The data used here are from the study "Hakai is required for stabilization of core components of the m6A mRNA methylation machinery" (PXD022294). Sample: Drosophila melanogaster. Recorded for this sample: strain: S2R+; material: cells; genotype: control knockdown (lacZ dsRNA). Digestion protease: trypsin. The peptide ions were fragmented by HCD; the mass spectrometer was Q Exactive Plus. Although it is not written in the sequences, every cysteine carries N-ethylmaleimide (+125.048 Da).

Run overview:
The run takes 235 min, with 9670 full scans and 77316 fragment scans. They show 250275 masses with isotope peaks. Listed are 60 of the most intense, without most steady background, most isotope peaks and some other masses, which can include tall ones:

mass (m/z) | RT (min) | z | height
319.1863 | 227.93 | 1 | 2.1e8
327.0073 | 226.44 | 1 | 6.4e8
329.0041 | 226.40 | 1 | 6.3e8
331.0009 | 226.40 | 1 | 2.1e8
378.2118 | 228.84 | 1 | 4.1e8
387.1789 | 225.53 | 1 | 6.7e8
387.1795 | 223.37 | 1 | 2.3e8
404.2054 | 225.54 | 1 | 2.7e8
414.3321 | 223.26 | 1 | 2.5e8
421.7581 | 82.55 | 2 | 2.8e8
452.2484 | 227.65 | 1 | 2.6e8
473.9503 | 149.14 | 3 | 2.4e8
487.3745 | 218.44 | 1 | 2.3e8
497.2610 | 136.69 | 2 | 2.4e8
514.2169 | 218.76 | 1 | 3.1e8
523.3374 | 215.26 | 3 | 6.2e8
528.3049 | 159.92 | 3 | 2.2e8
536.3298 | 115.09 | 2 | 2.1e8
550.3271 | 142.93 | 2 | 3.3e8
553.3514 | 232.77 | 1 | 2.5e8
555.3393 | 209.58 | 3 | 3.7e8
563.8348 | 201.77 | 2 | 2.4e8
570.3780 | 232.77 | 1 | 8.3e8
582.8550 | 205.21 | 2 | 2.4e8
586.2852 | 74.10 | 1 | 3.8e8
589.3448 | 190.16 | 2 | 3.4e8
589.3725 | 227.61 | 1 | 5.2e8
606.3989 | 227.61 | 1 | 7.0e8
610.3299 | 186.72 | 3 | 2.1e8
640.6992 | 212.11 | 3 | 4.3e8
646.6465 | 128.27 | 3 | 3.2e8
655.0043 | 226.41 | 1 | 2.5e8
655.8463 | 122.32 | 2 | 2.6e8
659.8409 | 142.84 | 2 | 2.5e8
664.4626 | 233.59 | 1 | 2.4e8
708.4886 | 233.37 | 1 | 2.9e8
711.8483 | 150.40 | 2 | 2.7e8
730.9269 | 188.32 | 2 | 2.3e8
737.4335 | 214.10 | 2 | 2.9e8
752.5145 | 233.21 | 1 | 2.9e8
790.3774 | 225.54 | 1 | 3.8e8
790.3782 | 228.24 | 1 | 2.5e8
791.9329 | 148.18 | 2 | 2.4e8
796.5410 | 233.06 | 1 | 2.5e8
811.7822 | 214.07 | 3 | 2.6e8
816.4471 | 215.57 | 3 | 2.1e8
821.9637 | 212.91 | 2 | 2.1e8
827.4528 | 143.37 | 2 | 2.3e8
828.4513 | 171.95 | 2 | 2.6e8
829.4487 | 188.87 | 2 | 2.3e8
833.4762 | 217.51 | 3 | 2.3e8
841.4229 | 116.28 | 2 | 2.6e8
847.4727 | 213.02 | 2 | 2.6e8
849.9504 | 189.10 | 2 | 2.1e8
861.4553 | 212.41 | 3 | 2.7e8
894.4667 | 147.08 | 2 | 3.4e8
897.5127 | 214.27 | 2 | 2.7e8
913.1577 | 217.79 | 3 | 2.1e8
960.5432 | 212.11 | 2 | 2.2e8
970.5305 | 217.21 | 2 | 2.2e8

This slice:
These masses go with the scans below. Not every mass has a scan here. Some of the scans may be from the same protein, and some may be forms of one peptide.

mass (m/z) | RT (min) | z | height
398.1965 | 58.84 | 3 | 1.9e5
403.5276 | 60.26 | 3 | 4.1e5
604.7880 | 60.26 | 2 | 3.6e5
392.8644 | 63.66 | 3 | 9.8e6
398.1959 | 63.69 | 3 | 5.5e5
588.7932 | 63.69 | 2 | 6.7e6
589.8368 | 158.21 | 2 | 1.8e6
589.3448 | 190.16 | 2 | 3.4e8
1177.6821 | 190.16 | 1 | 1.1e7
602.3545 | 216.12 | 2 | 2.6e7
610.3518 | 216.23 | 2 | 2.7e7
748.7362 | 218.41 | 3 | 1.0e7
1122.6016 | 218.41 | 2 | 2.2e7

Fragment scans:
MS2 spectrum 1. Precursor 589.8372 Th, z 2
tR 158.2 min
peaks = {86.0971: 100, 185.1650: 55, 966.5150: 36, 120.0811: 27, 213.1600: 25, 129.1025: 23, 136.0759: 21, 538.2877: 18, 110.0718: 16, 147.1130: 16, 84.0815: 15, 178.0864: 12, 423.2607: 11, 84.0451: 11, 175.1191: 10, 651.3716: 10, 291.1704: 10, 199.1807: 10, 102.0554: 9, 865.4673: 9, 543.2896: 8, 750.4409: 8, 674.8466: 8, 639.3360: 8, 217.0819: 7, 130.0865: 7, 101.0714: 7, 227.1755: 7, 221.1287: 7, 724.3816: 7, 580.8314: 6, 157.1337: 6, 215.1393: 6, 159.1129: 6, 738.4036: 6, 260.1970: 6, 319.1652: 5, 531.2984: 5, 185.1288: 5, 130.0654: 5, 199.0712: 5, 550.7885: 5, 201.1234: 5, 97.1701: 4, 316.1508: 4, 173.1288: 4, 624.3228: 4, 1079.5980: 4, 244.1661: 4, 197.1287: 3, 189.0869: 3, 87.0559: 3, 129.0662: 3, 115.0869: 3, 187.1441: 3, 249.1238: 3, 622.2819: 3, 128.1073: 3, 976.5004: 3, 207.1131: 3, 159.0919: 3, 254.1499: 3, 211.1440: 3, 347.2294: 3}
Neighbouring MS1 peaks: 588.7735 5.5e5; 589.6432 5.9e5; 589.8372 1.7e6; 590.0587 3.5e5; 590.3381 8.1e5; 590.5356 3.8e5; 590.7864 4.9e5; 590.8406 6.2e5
Marked peaks:
y1 147.1130
y2 260.1970
y3 423.2607
y4 538.2877
y5 651.3716
y6 750.4409
y7 865.4673
y8 966.5150
y9 1079.5980
b2 213.1600
y1-H2O 129.1025
y1-NH3 130.0865
y9-H2O 2+ 531.2984
b7-H2O 738.4036
a2 185.1650
prec-H2O 2+ 580.8314
internal-LT-CO 187.1441
internal-TD-CO 189.0869
internal-LT-H2O 197.1287
internal-TD-H2O 199.0712
internal-LT 215.1393
internal-TD 217.0819
internal-TDV 316.1508
K-NH3 immonium 84.0815
L/I immonium 86.0971
Y immonium 136.0759
Putative IDs:
1. VLTDVLN[Deamidated]YLK (0.99)

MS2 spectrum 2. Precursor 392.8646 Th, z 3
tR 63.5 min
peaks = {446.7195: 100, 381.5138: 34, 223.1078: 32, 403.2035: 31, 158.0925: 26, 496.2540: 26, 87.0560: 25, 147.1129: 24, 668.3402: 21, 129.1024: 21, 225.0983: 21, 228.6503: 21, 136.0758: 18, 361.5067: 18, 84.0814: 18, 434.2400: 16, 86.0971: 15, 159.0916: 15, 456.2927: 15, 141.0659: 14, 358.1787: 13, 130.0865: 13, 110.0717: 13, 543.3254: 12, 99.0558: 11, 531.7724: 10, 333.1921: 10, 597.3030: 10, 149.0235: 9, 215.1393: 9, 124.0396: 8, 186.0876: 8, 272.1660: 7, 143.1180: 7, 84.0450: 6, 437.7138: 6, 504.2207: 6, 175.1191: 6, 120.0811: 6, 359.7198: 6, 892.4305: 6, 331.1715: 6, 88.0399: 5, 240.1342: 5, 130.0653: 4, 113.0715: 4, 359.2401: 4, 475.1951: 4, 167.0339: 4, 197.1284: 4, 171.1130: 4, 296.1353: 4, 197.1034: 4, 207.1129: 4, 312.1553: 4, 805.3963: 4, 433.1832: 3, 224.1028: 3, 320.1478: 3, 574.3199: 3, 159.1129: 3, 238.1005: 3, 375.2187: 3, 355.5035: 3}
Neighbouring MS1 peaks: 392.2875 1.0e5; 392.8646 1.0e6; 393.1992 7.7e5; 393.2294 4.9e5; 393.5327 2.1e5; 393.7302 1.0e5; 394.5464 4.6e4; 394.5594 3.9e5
Marked peaks:
y1 147.1129
y2 333.1921
y3 434.2400
y4 597.3030
y5 668.3402
y6 805.3963
y6 2+ 403.2035
y7 892.4305
y7 2+ 446.7195
y8 2+ 496.2540
y8 3+ 331.1715
y9 2+ 531.7724
b2 186.0876
y1-H2O 129.1024
y1-NH3 130.0865
y7-H2O 2+ 437.7138
a1 87.0560
a2 158.0925
internal-AV-CO 143.1180
internal-AV 171.1130
internal-SH-CO 197.1034
internal-SH 225.0983
internal-SHA 296.1353
K-NH3 immonium 84.0814
H immonium 110.0717
Y immonium 136.0758
W immonium 159.0916
Putative IDs:
1. NAVSHAYTWK (0.99)

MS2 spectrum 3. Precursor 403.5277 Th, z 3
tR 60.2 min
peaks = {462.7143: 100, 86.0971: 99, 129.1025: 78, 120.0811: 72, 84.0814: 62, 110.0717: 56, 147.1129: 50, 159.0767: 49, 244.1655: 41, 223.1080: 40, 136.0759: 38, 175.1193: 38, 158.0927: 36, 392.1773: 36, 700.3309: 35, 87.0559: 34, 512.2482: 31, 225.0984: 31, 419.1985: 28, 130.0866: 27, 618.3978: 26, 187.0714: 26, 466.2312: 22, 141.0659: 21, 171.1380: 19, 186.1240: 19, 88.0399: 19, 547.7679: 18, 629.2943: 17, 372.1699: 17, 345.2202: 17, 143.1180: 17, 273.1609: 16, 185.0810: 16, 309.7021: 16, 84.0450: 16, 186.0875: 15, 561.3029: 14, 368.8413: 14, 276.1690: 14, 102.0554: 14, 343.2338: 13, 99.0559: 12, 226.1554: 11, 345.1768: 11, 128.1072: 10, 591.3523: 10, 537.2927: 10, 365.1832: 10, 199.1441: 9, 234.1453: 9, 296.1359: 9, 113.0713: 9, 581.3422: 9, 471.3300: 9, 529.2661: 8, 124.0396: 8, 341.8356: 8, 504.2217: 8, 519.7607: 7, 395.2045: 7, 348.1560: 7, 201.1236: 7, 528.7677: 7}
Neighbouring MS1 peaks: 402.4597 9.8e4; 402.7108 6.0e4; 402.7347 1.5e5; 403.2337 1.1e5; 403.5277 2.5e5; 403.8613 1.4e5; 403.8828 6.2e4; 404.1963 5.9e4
Relative to scan 2, the neutral mass is about 31.99 Da heavier. Shared peaks include that scan's b2 and y1. Moved by the same mass, divided by the ion's charge: that scan's y2 to 365.1832, y3 to 466.2312, y4 to 629.2943, y5 to 700.3309, y6 2+ to 419.1985.
Marked peaks:
y1 147.1129
y2 365.1832
y3 466.2312
y4 629.2943
y5 700.3309
y6 2+ 419.1985
y7 2+ 462.7143
y8 2+ 512.2482
y8 3+ 341.8356
y9 2+ 547.7679
b2 186.0875
y1-H2O 129.1025
y1-NH3 130.0866
y2-NH3 348.1560
a1 87.0559
a2 158.0927
internal-SHA 296.1359
internal-HAY 372.1699
internal-AVSH 395.2045
K-NH3 immonium 84.0814
H immonium 110.0717
Y immonium 136.0759
Putative IDs:
1. NAVSHAYTW[Dioxidation]K (0.90)

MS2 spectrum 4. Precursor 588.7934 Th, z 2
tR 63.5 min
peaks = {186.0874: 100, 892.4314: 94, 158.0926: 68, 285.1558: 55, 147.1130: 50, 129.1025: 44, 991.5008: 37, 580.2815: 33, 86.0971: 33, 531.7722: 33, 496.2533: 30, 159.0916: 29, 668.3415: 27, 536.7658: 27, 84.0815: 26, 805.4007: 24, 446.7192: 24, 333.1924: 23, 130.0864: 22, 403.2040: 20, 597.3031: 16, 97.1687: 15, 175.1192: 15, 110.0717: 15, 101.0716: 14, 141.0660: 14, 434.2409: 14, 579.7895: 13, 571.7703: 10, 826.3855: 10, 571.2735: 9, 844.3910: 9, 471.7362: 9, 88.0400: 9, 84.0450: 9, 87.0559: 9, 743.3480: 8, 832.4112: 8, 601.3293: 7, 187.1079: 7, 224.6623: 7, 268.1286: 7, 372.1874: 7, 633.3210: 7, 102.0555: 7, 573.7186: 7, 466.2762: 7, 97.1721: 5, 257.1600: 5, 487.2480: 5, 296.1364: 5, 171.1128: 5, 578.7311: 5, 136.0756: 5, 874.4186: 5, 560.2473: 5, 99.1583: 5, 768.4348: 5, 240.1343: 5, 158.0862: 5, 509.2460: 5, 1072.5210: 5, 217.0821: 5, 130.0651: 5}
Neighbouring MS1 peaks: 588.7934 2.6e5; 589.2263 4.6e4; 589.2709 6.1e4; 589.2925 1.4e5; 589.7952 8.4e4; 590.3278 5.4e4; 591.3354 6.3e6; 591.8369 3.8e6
Same neutral mass as scan 2, in a different charge state and at about the same time. Shared peaks include scan 2's y4, y5, y6, y6 2+, y7, y7 2+, y8 2+ and y9 2+.
Marked peaks:
y1 147.1130
y2 333.1924
y3 434.2409
y4 597.3031
y5 668.3415
y6 805.4007
y6 2+ 403.2040
y7 892.4314
y7 2+ 446.7192
y8 991.5008
y8 2+ 496.2533
y9 2+ 531.7722
b2 186.0874
b3 285.1558
b4 372.1874
b5 509.2460
b6 580.2815
b7 743.3480
b8 844.3910
y1-H2O 129.1025
y1-NH3 130.0864
y7-H2O 874.4186
y8-H2O 2+ 487.2480
b3-NH3 268.1286
b8-H2O 826.3855
a1 87.0559
a2 158.0926
a3 257.1600
prec-H2O 2+ 579.7895
internal-AV 171.1128
internal-VS 187.1079
internal-SHA 296.1364
K-NH3 immonium 84.0815
H immonium 110.0717
Y immonium 136.0756
W immonium 159.0916
Putative IDs:
1. NAVSHAYTWK (0.99)

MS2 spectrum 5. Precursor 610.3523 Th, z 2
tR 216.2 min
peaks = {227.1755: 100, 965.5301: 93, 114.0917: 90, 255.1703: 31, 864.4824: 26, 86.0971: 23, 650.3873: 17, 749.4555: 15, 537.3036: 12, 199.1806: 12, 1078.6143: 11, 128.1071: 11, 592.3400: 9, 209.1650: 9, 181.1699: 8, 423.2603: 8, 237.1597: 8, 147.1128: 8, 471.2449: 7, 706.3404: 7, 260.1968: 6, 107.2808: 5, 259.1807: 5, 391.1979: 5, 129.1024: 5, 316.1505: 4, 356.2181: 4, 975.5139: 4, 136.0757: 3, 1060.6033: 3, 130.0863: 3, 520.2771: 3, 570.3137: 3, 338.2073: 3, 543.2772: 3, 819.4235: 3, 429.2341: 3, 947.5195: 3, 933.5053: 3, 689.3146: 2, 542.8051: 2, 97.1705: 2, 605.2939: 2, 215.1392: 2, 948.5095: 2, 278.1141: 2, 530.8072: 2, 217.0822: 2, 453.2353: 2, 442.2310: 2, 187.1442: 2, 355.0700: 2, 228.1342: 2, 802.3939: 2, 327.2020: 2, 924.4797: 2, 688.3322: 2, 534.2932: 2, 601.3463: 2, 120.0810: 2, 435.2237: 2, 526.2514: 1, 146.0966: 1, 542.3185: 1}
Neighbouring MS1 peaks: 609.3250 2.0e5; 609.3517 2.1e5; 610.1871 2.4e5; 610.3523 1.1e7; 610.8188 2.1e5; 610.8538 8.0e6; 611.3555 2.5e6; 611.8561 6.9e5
Compared with scan 1, the neutral mass is about 41.03 Da heavier. Recurring here: scan 1's y1, y2 and y3.
Marked peaks:
y1 147.1128
y2 260.1968
y3 423.2603
y4 537.3036
y5 650.3873
y6 749.4555
y7 864.4824
y8 965.5301
y9 1078.6143
b2 255.1703
b3 356.2181
b4 471.2449
b5 570.3137
y1-H2O 129.1024
y1-NH3 130.0863
y4-NH3 520.2771
y8-H2O 947.5195
y8-NH3 948.5095
y9-H2O 1060.6033
y9-H2O 2+ 530.8072
b2-H2O 237.1597
b3-H2O 338.2073
b4-H2O 453.2353
a1 114.0917
a2 227.1755
a5 542.3185
prec-H2O 2+ 601.3463
internal-LT-CO 187.1442
internal-LT 215.1392
internal-TD 217.0822
internal-LN 228.1342
internal-NY 278.1141
internal-TDV 316.1505
internal-VLN 327.2020
internal-LNY 391.1979
internal-LTDV 429.2341
internal-DVLN 442.2310
L/I immonium 86.0971
Y immonium 136.0757
Putative IDs:
1. [Acetyl]-VLTDVLNYLK (0.75)

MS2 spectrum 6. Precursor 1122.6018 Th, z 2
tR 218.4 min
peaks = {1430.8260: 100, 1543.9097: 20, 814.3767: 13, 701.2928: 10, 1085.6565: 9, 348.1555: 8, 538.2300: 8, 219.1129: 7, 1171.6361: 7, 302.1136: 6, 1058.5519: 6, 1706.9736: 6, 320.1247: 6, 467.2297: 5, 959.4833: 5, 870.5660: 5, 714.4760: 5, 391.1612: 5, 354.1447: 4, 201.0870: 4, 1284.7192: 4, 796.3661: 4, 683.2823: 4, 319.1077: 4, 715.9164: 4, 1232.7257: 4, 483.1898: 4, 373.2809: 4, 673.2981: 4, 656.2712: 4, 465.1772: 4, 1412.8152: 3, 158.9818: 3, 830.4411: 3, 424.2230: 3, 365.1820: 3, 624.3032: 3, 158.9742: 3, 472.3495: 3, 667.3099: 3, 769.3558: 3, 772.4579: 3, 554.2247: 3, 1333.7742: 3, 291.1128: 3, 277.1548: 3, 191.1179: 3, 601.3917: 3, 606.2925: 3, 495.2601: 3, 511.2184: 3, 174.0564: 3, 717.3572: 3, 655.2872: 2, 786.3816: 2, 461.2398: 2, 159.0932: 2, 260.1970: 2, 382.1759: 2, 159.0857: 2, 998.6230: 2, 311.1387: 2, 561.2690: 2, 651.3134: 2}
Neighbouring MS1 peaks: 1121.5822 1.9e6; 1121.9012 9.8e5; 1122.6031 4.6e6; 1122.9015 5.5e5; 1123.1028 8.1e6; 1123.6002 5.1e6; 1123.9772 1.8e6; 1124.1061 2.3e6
Marked peaks:
y2 260.1970
y3 373.2809
y4 472.3495
y5 601.3917
y6 714.4760
y8 870.5660
y9 998.6230
y10 1085.6565
y11 1232.7257
y12 1333.7742
y13 1430.8260
y13 2+ 715.9164
y14 1543.9097
y14 2+ 772.4579
y15 1706.9736
b2 219.1129
b3 348.1555
b4 538.2300
b5 701.2928
b6 814.3767
y13-H2O 1412.8152
b5-H2O 683.2823
b6-H2O 796.3661
a2 191.1179
a5 673.2981
a6 786.3816
internal-AE 201.0870
internal-YL 277.1548
internal-EW[Trp->Kynurenin]-H2O 302.1136
internal-EW[Trp->Kynurenin] 320.1247
internal-W[Trp->Kynurenin]Y 354.1447
internal-AEW[Trp->Kynurenin] 391.1612
internal-EW[Trp->Kynurenin]Y-H2O 465.1772
internal-W[Trp->Kynurenin]YL 467.2297
internal-EW[Trp->Kynurenin]Y 483.1898
internal-AEW[Trp->Kynurenin]Y 554.2247
internal-PTFSQ 561.2690
W immonium 159.0932
Putative IDs:
1. FAEW[Trp->Kynurenin]YLPTFSQGVLEVLLK (0.90)

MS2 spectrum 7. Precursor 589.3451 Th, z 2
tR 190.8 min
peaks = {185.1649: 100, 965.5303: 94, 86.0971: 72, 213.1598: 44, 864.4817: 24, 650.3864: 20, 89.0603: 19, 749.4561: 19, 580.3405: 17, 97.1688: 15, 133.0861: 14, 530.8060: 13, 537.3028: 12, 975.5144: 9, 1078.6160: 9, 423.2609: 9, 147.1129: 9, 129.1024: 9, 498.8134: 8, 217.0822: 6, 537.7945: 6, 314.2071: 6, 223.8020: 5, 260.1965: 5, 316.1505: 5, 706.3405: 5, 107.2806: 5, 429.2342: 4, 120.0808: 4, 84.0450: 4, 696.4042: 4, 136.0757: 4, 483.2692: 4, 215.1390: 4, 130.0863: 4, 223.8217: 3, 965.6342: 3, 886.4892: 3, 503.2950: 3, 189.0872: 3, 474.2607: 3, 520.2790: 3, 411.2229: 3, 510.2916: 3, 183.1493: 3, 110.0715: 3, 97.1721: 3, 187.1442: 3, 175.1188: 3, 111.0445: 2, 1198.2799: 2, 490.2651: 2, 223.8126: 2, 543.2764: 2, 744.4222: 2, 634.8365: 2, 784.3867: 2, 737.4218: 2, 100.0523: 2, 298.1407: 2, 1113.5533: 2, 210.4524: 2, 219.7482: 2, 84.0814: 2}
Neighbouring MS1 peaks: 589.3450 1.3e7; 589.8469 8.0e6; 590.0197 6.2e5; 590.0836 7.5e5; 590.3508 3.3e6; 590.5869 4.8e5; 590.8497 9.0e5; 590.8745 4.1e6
Against scan 1, this peptide measures about 0.98 Da lighter. Recurring here: that scan's b2, y1, y2 and y3. Moved by the same mass: that scan's y4 to 537.3028, y5 to 650.3864, y6 to 749.4561, y7 to 864.4817, y8 to 965.5303.
Marked peaks:
y1 147.1129
y2 260.1965
y3 423.2609
y4 537.3028
y5 650.3864
y6 749.4561
y7 864.4817
y8 965.5303
y8 2+ 483.2692
y9 1078.6160
b2 213.1598
b3 314.2071
b4 429.2342
y1-H2O 129.1024
y1-NH3 130.0863
y4-NH3 520.2790
y8-H2O 2+ 474.2607
y9-H2O 2+ 530.8060
b4-H2O 411.2229
b5-H2O 510.2916
b7-H2O 737.4218
a2 185.1649
prec-H2O 2+ 580.3405
internal-LT-CO 187.1442
internal-TD-CO 189.0872
internal-LT 215.1390
internal-TD 217.0822
internal-TDV-H2O 298.1407
internal-TDV 316.1505
internal-VLNY 490.2651
K-NH3 immonium 84.0814
L/I immonium 86.0971
Y immonium 136.0757
Putative IDs:
1. VLTDVLNYLK (0.99)

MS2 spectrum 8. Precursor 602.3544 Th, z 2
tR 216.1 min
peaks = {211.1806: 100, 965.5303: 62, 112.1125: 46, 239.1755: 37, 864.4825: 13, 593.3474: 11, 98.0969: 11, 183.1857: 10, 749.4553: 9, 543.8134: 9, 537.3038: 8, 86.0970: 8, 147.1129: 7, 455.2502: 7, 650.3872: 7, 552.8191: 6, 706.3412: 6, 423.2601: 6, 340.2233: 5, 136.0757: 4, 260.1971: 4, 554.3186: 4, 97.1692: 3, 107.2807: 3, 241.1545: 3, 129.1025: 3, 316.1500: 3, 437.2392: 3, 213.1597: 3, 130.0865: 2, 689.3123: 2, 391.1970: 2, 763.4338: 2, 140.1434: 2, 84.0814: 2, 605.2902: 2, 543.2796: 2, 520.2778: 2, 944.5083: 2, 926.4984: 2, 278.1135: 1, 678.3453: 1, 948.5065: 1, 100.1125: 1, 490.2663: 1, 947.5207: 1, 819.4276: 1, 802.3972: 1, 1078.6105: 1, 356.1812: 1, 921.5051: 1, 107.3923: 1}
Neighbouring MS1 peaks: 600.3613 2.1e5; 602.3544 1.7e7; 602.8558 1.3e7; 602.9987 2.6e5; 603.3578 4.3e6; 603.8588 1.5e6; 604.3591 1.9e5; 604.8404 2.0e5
Relative to scan 7, the neutral mass is about 26.02 Da heavier. Shared peaks include that scan's y2, y3, y4, y5, y6, y7, y8 and y9. Shifted by that mass: scan 7's b2 to 239.1755, b3 to 340.2233, b4 to 455.2502.
Marked peaks:
y1 147.1129
y2 260.1971
y3 423.2601
y4 537.3038
y5 650.3872
y6 749.4553
y7 864.4825
y8 965.5303
y9 1078.6105
b2 239.1755
b3 340.2233
b4 455.2502
b5 554.3186
b8 944.5083
y1-H2O 129.1025
y1-NH3 130.0865
y4-NH3 520.2778
y8-H2O 947.5207
y8-NH3 948.5065
b4-H2O 437.2392
b7-H2O 763.4338
b8-H2O 926.4984
a1 98.0969
a2 211.1806
prec-H2O 2+ 593.3474
internal-VL 213.1597
internal-NY 278.1135
internal-TDV 316.1500
internal-LNY 391.1970
internal-VLNY 490.2663
K-NH3 immonium 84.0814
L/I immonium 86.0970
Y immonium 136.0757
Putative IDs:
1. [Delta:H(2)C(2)]-VLTDVLNYLK (0.75)

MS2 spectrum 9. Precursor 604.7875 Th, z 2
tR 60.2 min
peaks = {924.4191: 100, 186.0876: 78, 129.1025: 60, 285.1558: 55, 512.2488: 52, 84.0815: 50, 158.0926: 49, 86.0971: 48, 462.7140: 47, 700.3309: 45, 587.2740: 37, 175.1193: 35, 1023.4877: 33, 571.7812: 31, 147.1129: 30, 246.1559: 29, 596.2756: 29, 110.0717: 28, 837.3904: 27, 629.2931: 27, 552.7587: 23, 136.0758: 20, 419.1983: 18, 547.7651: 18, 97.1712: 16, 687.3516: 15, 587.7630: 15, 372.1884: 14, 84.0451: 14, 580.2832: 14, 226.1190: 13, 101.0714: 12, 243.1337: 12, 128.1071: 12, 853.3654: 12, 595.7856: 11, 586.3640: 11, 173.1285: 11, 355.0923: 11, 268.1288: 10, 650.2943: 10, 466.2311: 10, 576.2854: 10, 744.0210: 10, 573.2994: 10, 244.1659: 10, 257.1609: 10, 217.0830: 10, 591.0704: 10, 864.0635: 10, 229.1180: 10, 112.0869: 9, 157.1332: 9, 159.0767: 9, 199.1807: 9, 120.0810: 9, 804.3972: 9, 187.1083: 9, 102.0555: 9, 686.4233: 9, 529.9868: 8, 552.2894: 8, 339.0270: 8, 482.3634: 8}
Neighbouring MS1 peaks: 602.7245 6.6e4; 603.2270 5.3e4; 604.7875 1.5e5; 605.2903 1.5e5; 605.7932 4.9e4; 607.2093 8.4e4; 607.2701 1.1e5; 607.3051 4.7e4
The same neutral mass as scan 3, at another charge and at about the same time. The peaks in common include scan 3's y1, y3, y4, y5, y6 2+, y7 2+, y8 2+ and y9 2+.
Marked peaks:
y1 147.1129
y3 466.2311
y4 629.2931
y5 700.3309
y6 837.3904
y6 2+ 419.1983
y7 924.4191
y7 2+ 462.7140
y8 1023.4877
y8 2+ 512.2488
y9 2+ 547.7651
b2 186.0876
b3 285.1558
b4 372.1884
b6 580.2832
y1-H2O 129.1025
b3-NH3 268.1288
a2 158.0926
a3 257.1609
a6 552.2894
prec-H2O 2+ 595.7856
prec-NH3 2+ 596.2756
internal-VS 187.1083
K-NH3 immonium 84.0815
H immonium 110.0717
Y immonium 136.0758
Putative IDs:
1. NAVSHAYTW[Dioxidation]K (0.90)

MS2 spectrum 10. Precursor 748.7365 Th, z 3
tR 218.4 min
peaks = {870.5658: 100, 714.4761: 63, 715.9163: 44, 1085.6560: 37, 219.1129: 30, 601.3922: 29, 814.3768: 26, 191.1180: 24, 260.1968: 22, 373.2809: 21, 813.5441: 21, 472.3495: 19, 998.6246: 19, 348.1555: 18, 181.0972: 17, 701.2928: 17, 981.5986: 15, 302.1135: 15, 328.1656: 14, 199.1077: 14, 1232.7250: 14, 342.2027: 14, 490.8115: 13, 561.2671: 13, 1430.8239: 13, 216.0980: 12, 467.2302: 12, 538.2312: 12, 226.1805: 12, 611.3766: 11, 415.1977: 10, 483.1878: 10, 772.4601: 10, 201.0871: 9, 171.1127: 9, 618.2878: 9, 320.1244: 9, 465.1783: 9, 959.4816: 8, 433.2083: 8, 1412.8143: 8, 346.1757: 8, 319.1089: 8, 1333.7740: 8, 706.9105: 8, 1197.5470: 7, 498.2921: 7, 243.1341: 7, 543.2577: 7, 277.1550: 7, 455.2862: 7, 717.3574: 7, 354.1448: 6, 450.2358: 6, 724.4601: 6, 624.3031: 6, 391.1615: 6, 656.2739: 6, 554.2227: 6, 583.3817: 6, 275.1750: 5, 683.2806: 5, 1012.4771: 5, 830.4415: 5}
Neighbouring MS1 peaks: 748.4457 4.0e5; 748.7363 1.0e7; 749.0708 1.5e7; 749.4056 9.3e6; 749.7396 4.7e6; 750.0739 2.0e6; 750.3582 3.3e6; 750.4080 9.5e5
The same neutral mass as scan 6, in a different charge state and at about the same time. Recurring here: scan 6's y8, y9, y10, y11, y12, y13, y13 2+ and y14 2+.
Marked peaks:
y2 260.1968
y3 373.2809
y4 472.3495
y5 601.3922
y6 714.4761
y7 813.5441
y8 870.5658
y9 998.6246
y10 1085.6560
y11 1232.7250
y12 1333.7740
y13 1430.8239
y13 2+ 715.9163
y14 2+ 772.4601
b2 219.1129
b3 348.1555
b4 538.2312
b5 701.2928
b6 814.3768
b8 1012.4771
y5-H2O 583.3817
y9-NH3 981.5986
y9-H2O 2+ 490.8115
y13-H2O 1412.8143
y13-H2O 2+ 706.9105
b5-H2O 683.2806
a2 191.1180
internal-PT-CO 171.1127
internal-PT-H2O 181.0972
internal-PT 199.1077
internal-AE 201.0871
internal-SQ 216.0980
internal-LE 243.1341
internal-YL 277.1550
internal-EW[Trp->Kynurenin]-H2O 302.1135
internal-EW[Trp->Kynurenin] 320.1244
internal-PTF-H2O 328.1656
internal-VLE 342.2027
internal-PTF 346.1757
internal-W[Trp->Kynurenin]Y 354.1448
internal-AEW[Trp->Kynurenin] 391.1615
internal-PTFS 433.2083
internal-LEVL 455.2862
internal-EW[Trp->Kynurenin]Y-H2O 465.1783
internal-W[Trp->Kynurenin]YL 467.2302
internal-EW[Trp->Kynurenin]Y 483.1878
internal-AEW[Trp->Kynurenin]Y 554.2227
internal-PTFSQ 561.2671
internal-PTFSQG 618.2878
Putative IDs:
1. FAEW[Trp->Kynurenin]YLPTFSQGVLEVLLK (0.90)

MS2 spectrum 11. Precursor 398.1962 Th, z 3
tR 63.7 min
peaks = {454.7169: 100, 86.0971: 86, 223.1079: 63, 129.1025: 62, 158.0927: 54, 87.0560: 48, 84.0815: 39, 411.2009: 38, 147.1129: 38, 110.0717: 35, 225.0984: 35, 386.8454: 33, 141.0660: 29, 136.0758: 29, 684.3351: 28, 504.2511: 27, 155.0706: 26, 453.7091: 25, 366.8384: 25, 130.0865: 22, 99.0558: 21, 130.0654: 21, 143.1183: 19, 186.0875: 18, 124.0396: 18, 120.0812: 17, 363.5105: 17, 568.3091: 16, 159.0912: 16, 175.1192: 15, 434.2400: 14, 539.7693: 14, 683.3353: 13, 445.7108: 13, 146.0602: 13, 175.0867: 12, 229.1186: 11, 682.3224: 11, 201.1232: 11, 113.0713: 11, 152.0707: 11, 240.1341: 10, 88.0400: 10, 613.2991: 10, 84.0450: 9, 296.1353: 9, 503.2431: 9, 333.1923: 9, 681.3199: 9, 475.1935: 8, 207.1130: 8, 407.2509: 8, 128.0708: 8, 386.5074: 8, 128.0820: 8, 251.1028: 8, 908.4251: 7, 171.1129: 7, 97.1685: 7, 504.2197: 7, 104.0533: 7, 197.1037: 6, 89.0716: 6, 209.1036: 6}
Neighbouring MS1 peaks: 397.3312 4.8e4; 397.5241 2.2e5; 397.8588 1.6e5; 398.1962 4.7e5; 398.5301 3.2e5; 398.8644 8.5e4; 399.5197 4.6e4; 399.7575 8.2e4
Marked peaks: none
Putative IDs: unidentified

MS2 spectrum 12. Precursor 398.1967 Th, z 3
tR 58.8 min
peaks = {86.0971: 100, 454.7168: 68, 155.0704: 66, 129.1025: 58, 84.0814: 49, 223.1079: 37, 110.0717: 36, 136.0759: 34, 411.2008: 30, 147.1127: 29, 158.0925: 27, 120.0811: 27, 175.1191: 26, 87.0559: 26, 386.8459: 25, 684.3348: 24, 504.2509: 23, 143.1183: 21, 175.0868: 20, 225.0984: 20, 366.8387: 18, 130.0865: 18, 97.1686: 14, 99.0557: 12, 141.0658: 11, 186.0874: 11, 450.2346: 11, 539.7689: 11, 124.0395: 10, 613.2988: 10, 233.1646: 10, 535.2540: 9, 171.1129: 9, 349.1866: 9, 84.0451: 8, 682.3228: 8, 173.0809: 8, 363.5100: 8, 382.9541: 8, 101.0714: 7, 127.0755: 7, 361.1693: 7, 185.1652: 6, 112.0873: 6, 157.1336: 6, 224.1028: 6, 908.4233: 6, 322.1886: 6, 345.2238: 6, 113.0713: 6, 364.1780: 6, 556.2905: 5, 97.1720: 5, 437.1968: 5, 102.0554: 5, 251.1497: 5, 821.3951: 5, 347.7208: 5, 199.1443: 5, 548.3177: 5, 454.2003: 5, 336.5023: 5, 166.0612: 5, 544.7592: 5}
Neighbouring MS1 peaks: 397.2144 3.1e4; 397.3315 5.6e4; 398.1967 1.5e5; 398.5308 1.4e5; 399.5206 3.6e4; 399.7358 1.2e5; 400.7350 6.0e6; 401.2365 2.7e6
Compared with scan 4, this peptide measures about 16.00 Da heavier. Recurring here: scan 4's b2 and y1. Shifted by that mass: that scan's y2 to 349.1866, y3 to 450.2346, y4 to 613.2988, y5 to 684.3348, y6 to 821.3951.
Marked peaks:
y1 147.1127
y2 349.1866
y3 450.2346
y4 613.2988
y5 684.3348
y6 821.3951
y6 2+ 411.2008
y7 908.4233
y7 2+ 454.7168
y8 2+ 504.2509
y8 3+ 336.5023
y9 2+ 539.7689
b2 186.0874
y1-H2O 129.1025
y1-NH3 130.0865
a1 87.0559
a2 158.0925
K-NH3 immonium 84.0814
H immonium 110.0717
Y immonium 136.0759
Putative IDs:
1. NAVSHAYTW[Oxidation]K (0.90)

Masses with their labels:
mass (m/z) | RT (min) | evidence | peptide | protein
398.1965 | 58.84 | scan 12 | NAVSHAYTW[Oxidation]K | msk
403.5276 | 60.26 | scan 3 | NAVSHAYTW[Dioxidation]K | msk
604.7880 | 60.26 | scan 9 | NAVSHAYTW[Dioxidation]K | msk
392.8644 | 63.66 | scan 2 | NAVSHAYTWK | msk
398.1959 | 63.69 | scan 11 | not assigned | -
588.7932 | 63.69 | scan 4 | NAVSHAYTWK | msk
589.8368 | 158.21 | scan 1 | VLTDVLN[Deamidated]YLK | msk
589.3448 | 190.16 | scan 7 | VLTDVLNYLK | msk
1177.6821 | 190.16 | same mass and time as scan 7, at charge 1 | VLTDVLNYLK | msk
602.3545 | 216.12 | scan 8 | [Delta:H(2)C(2)]-VLTDVLNYLK (uncertain) | msk, if the peptide is right
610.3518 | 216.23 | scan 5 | [Acetyl]-VLTDVLNYLK (uncertain) | msk, if the peptide is right
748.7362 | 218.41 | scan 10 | FAEW[Trp->Kynurenin]YLPTFSQGVLEVLLK | msk
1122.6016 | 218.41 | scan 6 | FAEW[Trp->Kynurenin]YLPTFSQGVLEVLLK | msk

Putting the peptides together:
- Scans 1, 2, 3, 4, 6, 7, 9, 10 and 12: 3 peptides of GH01576p (msk, Q86NK4). These scans cover residues 290-308 and 323-342 of its 1049 residues. Scans 5 and 8 may belong here too.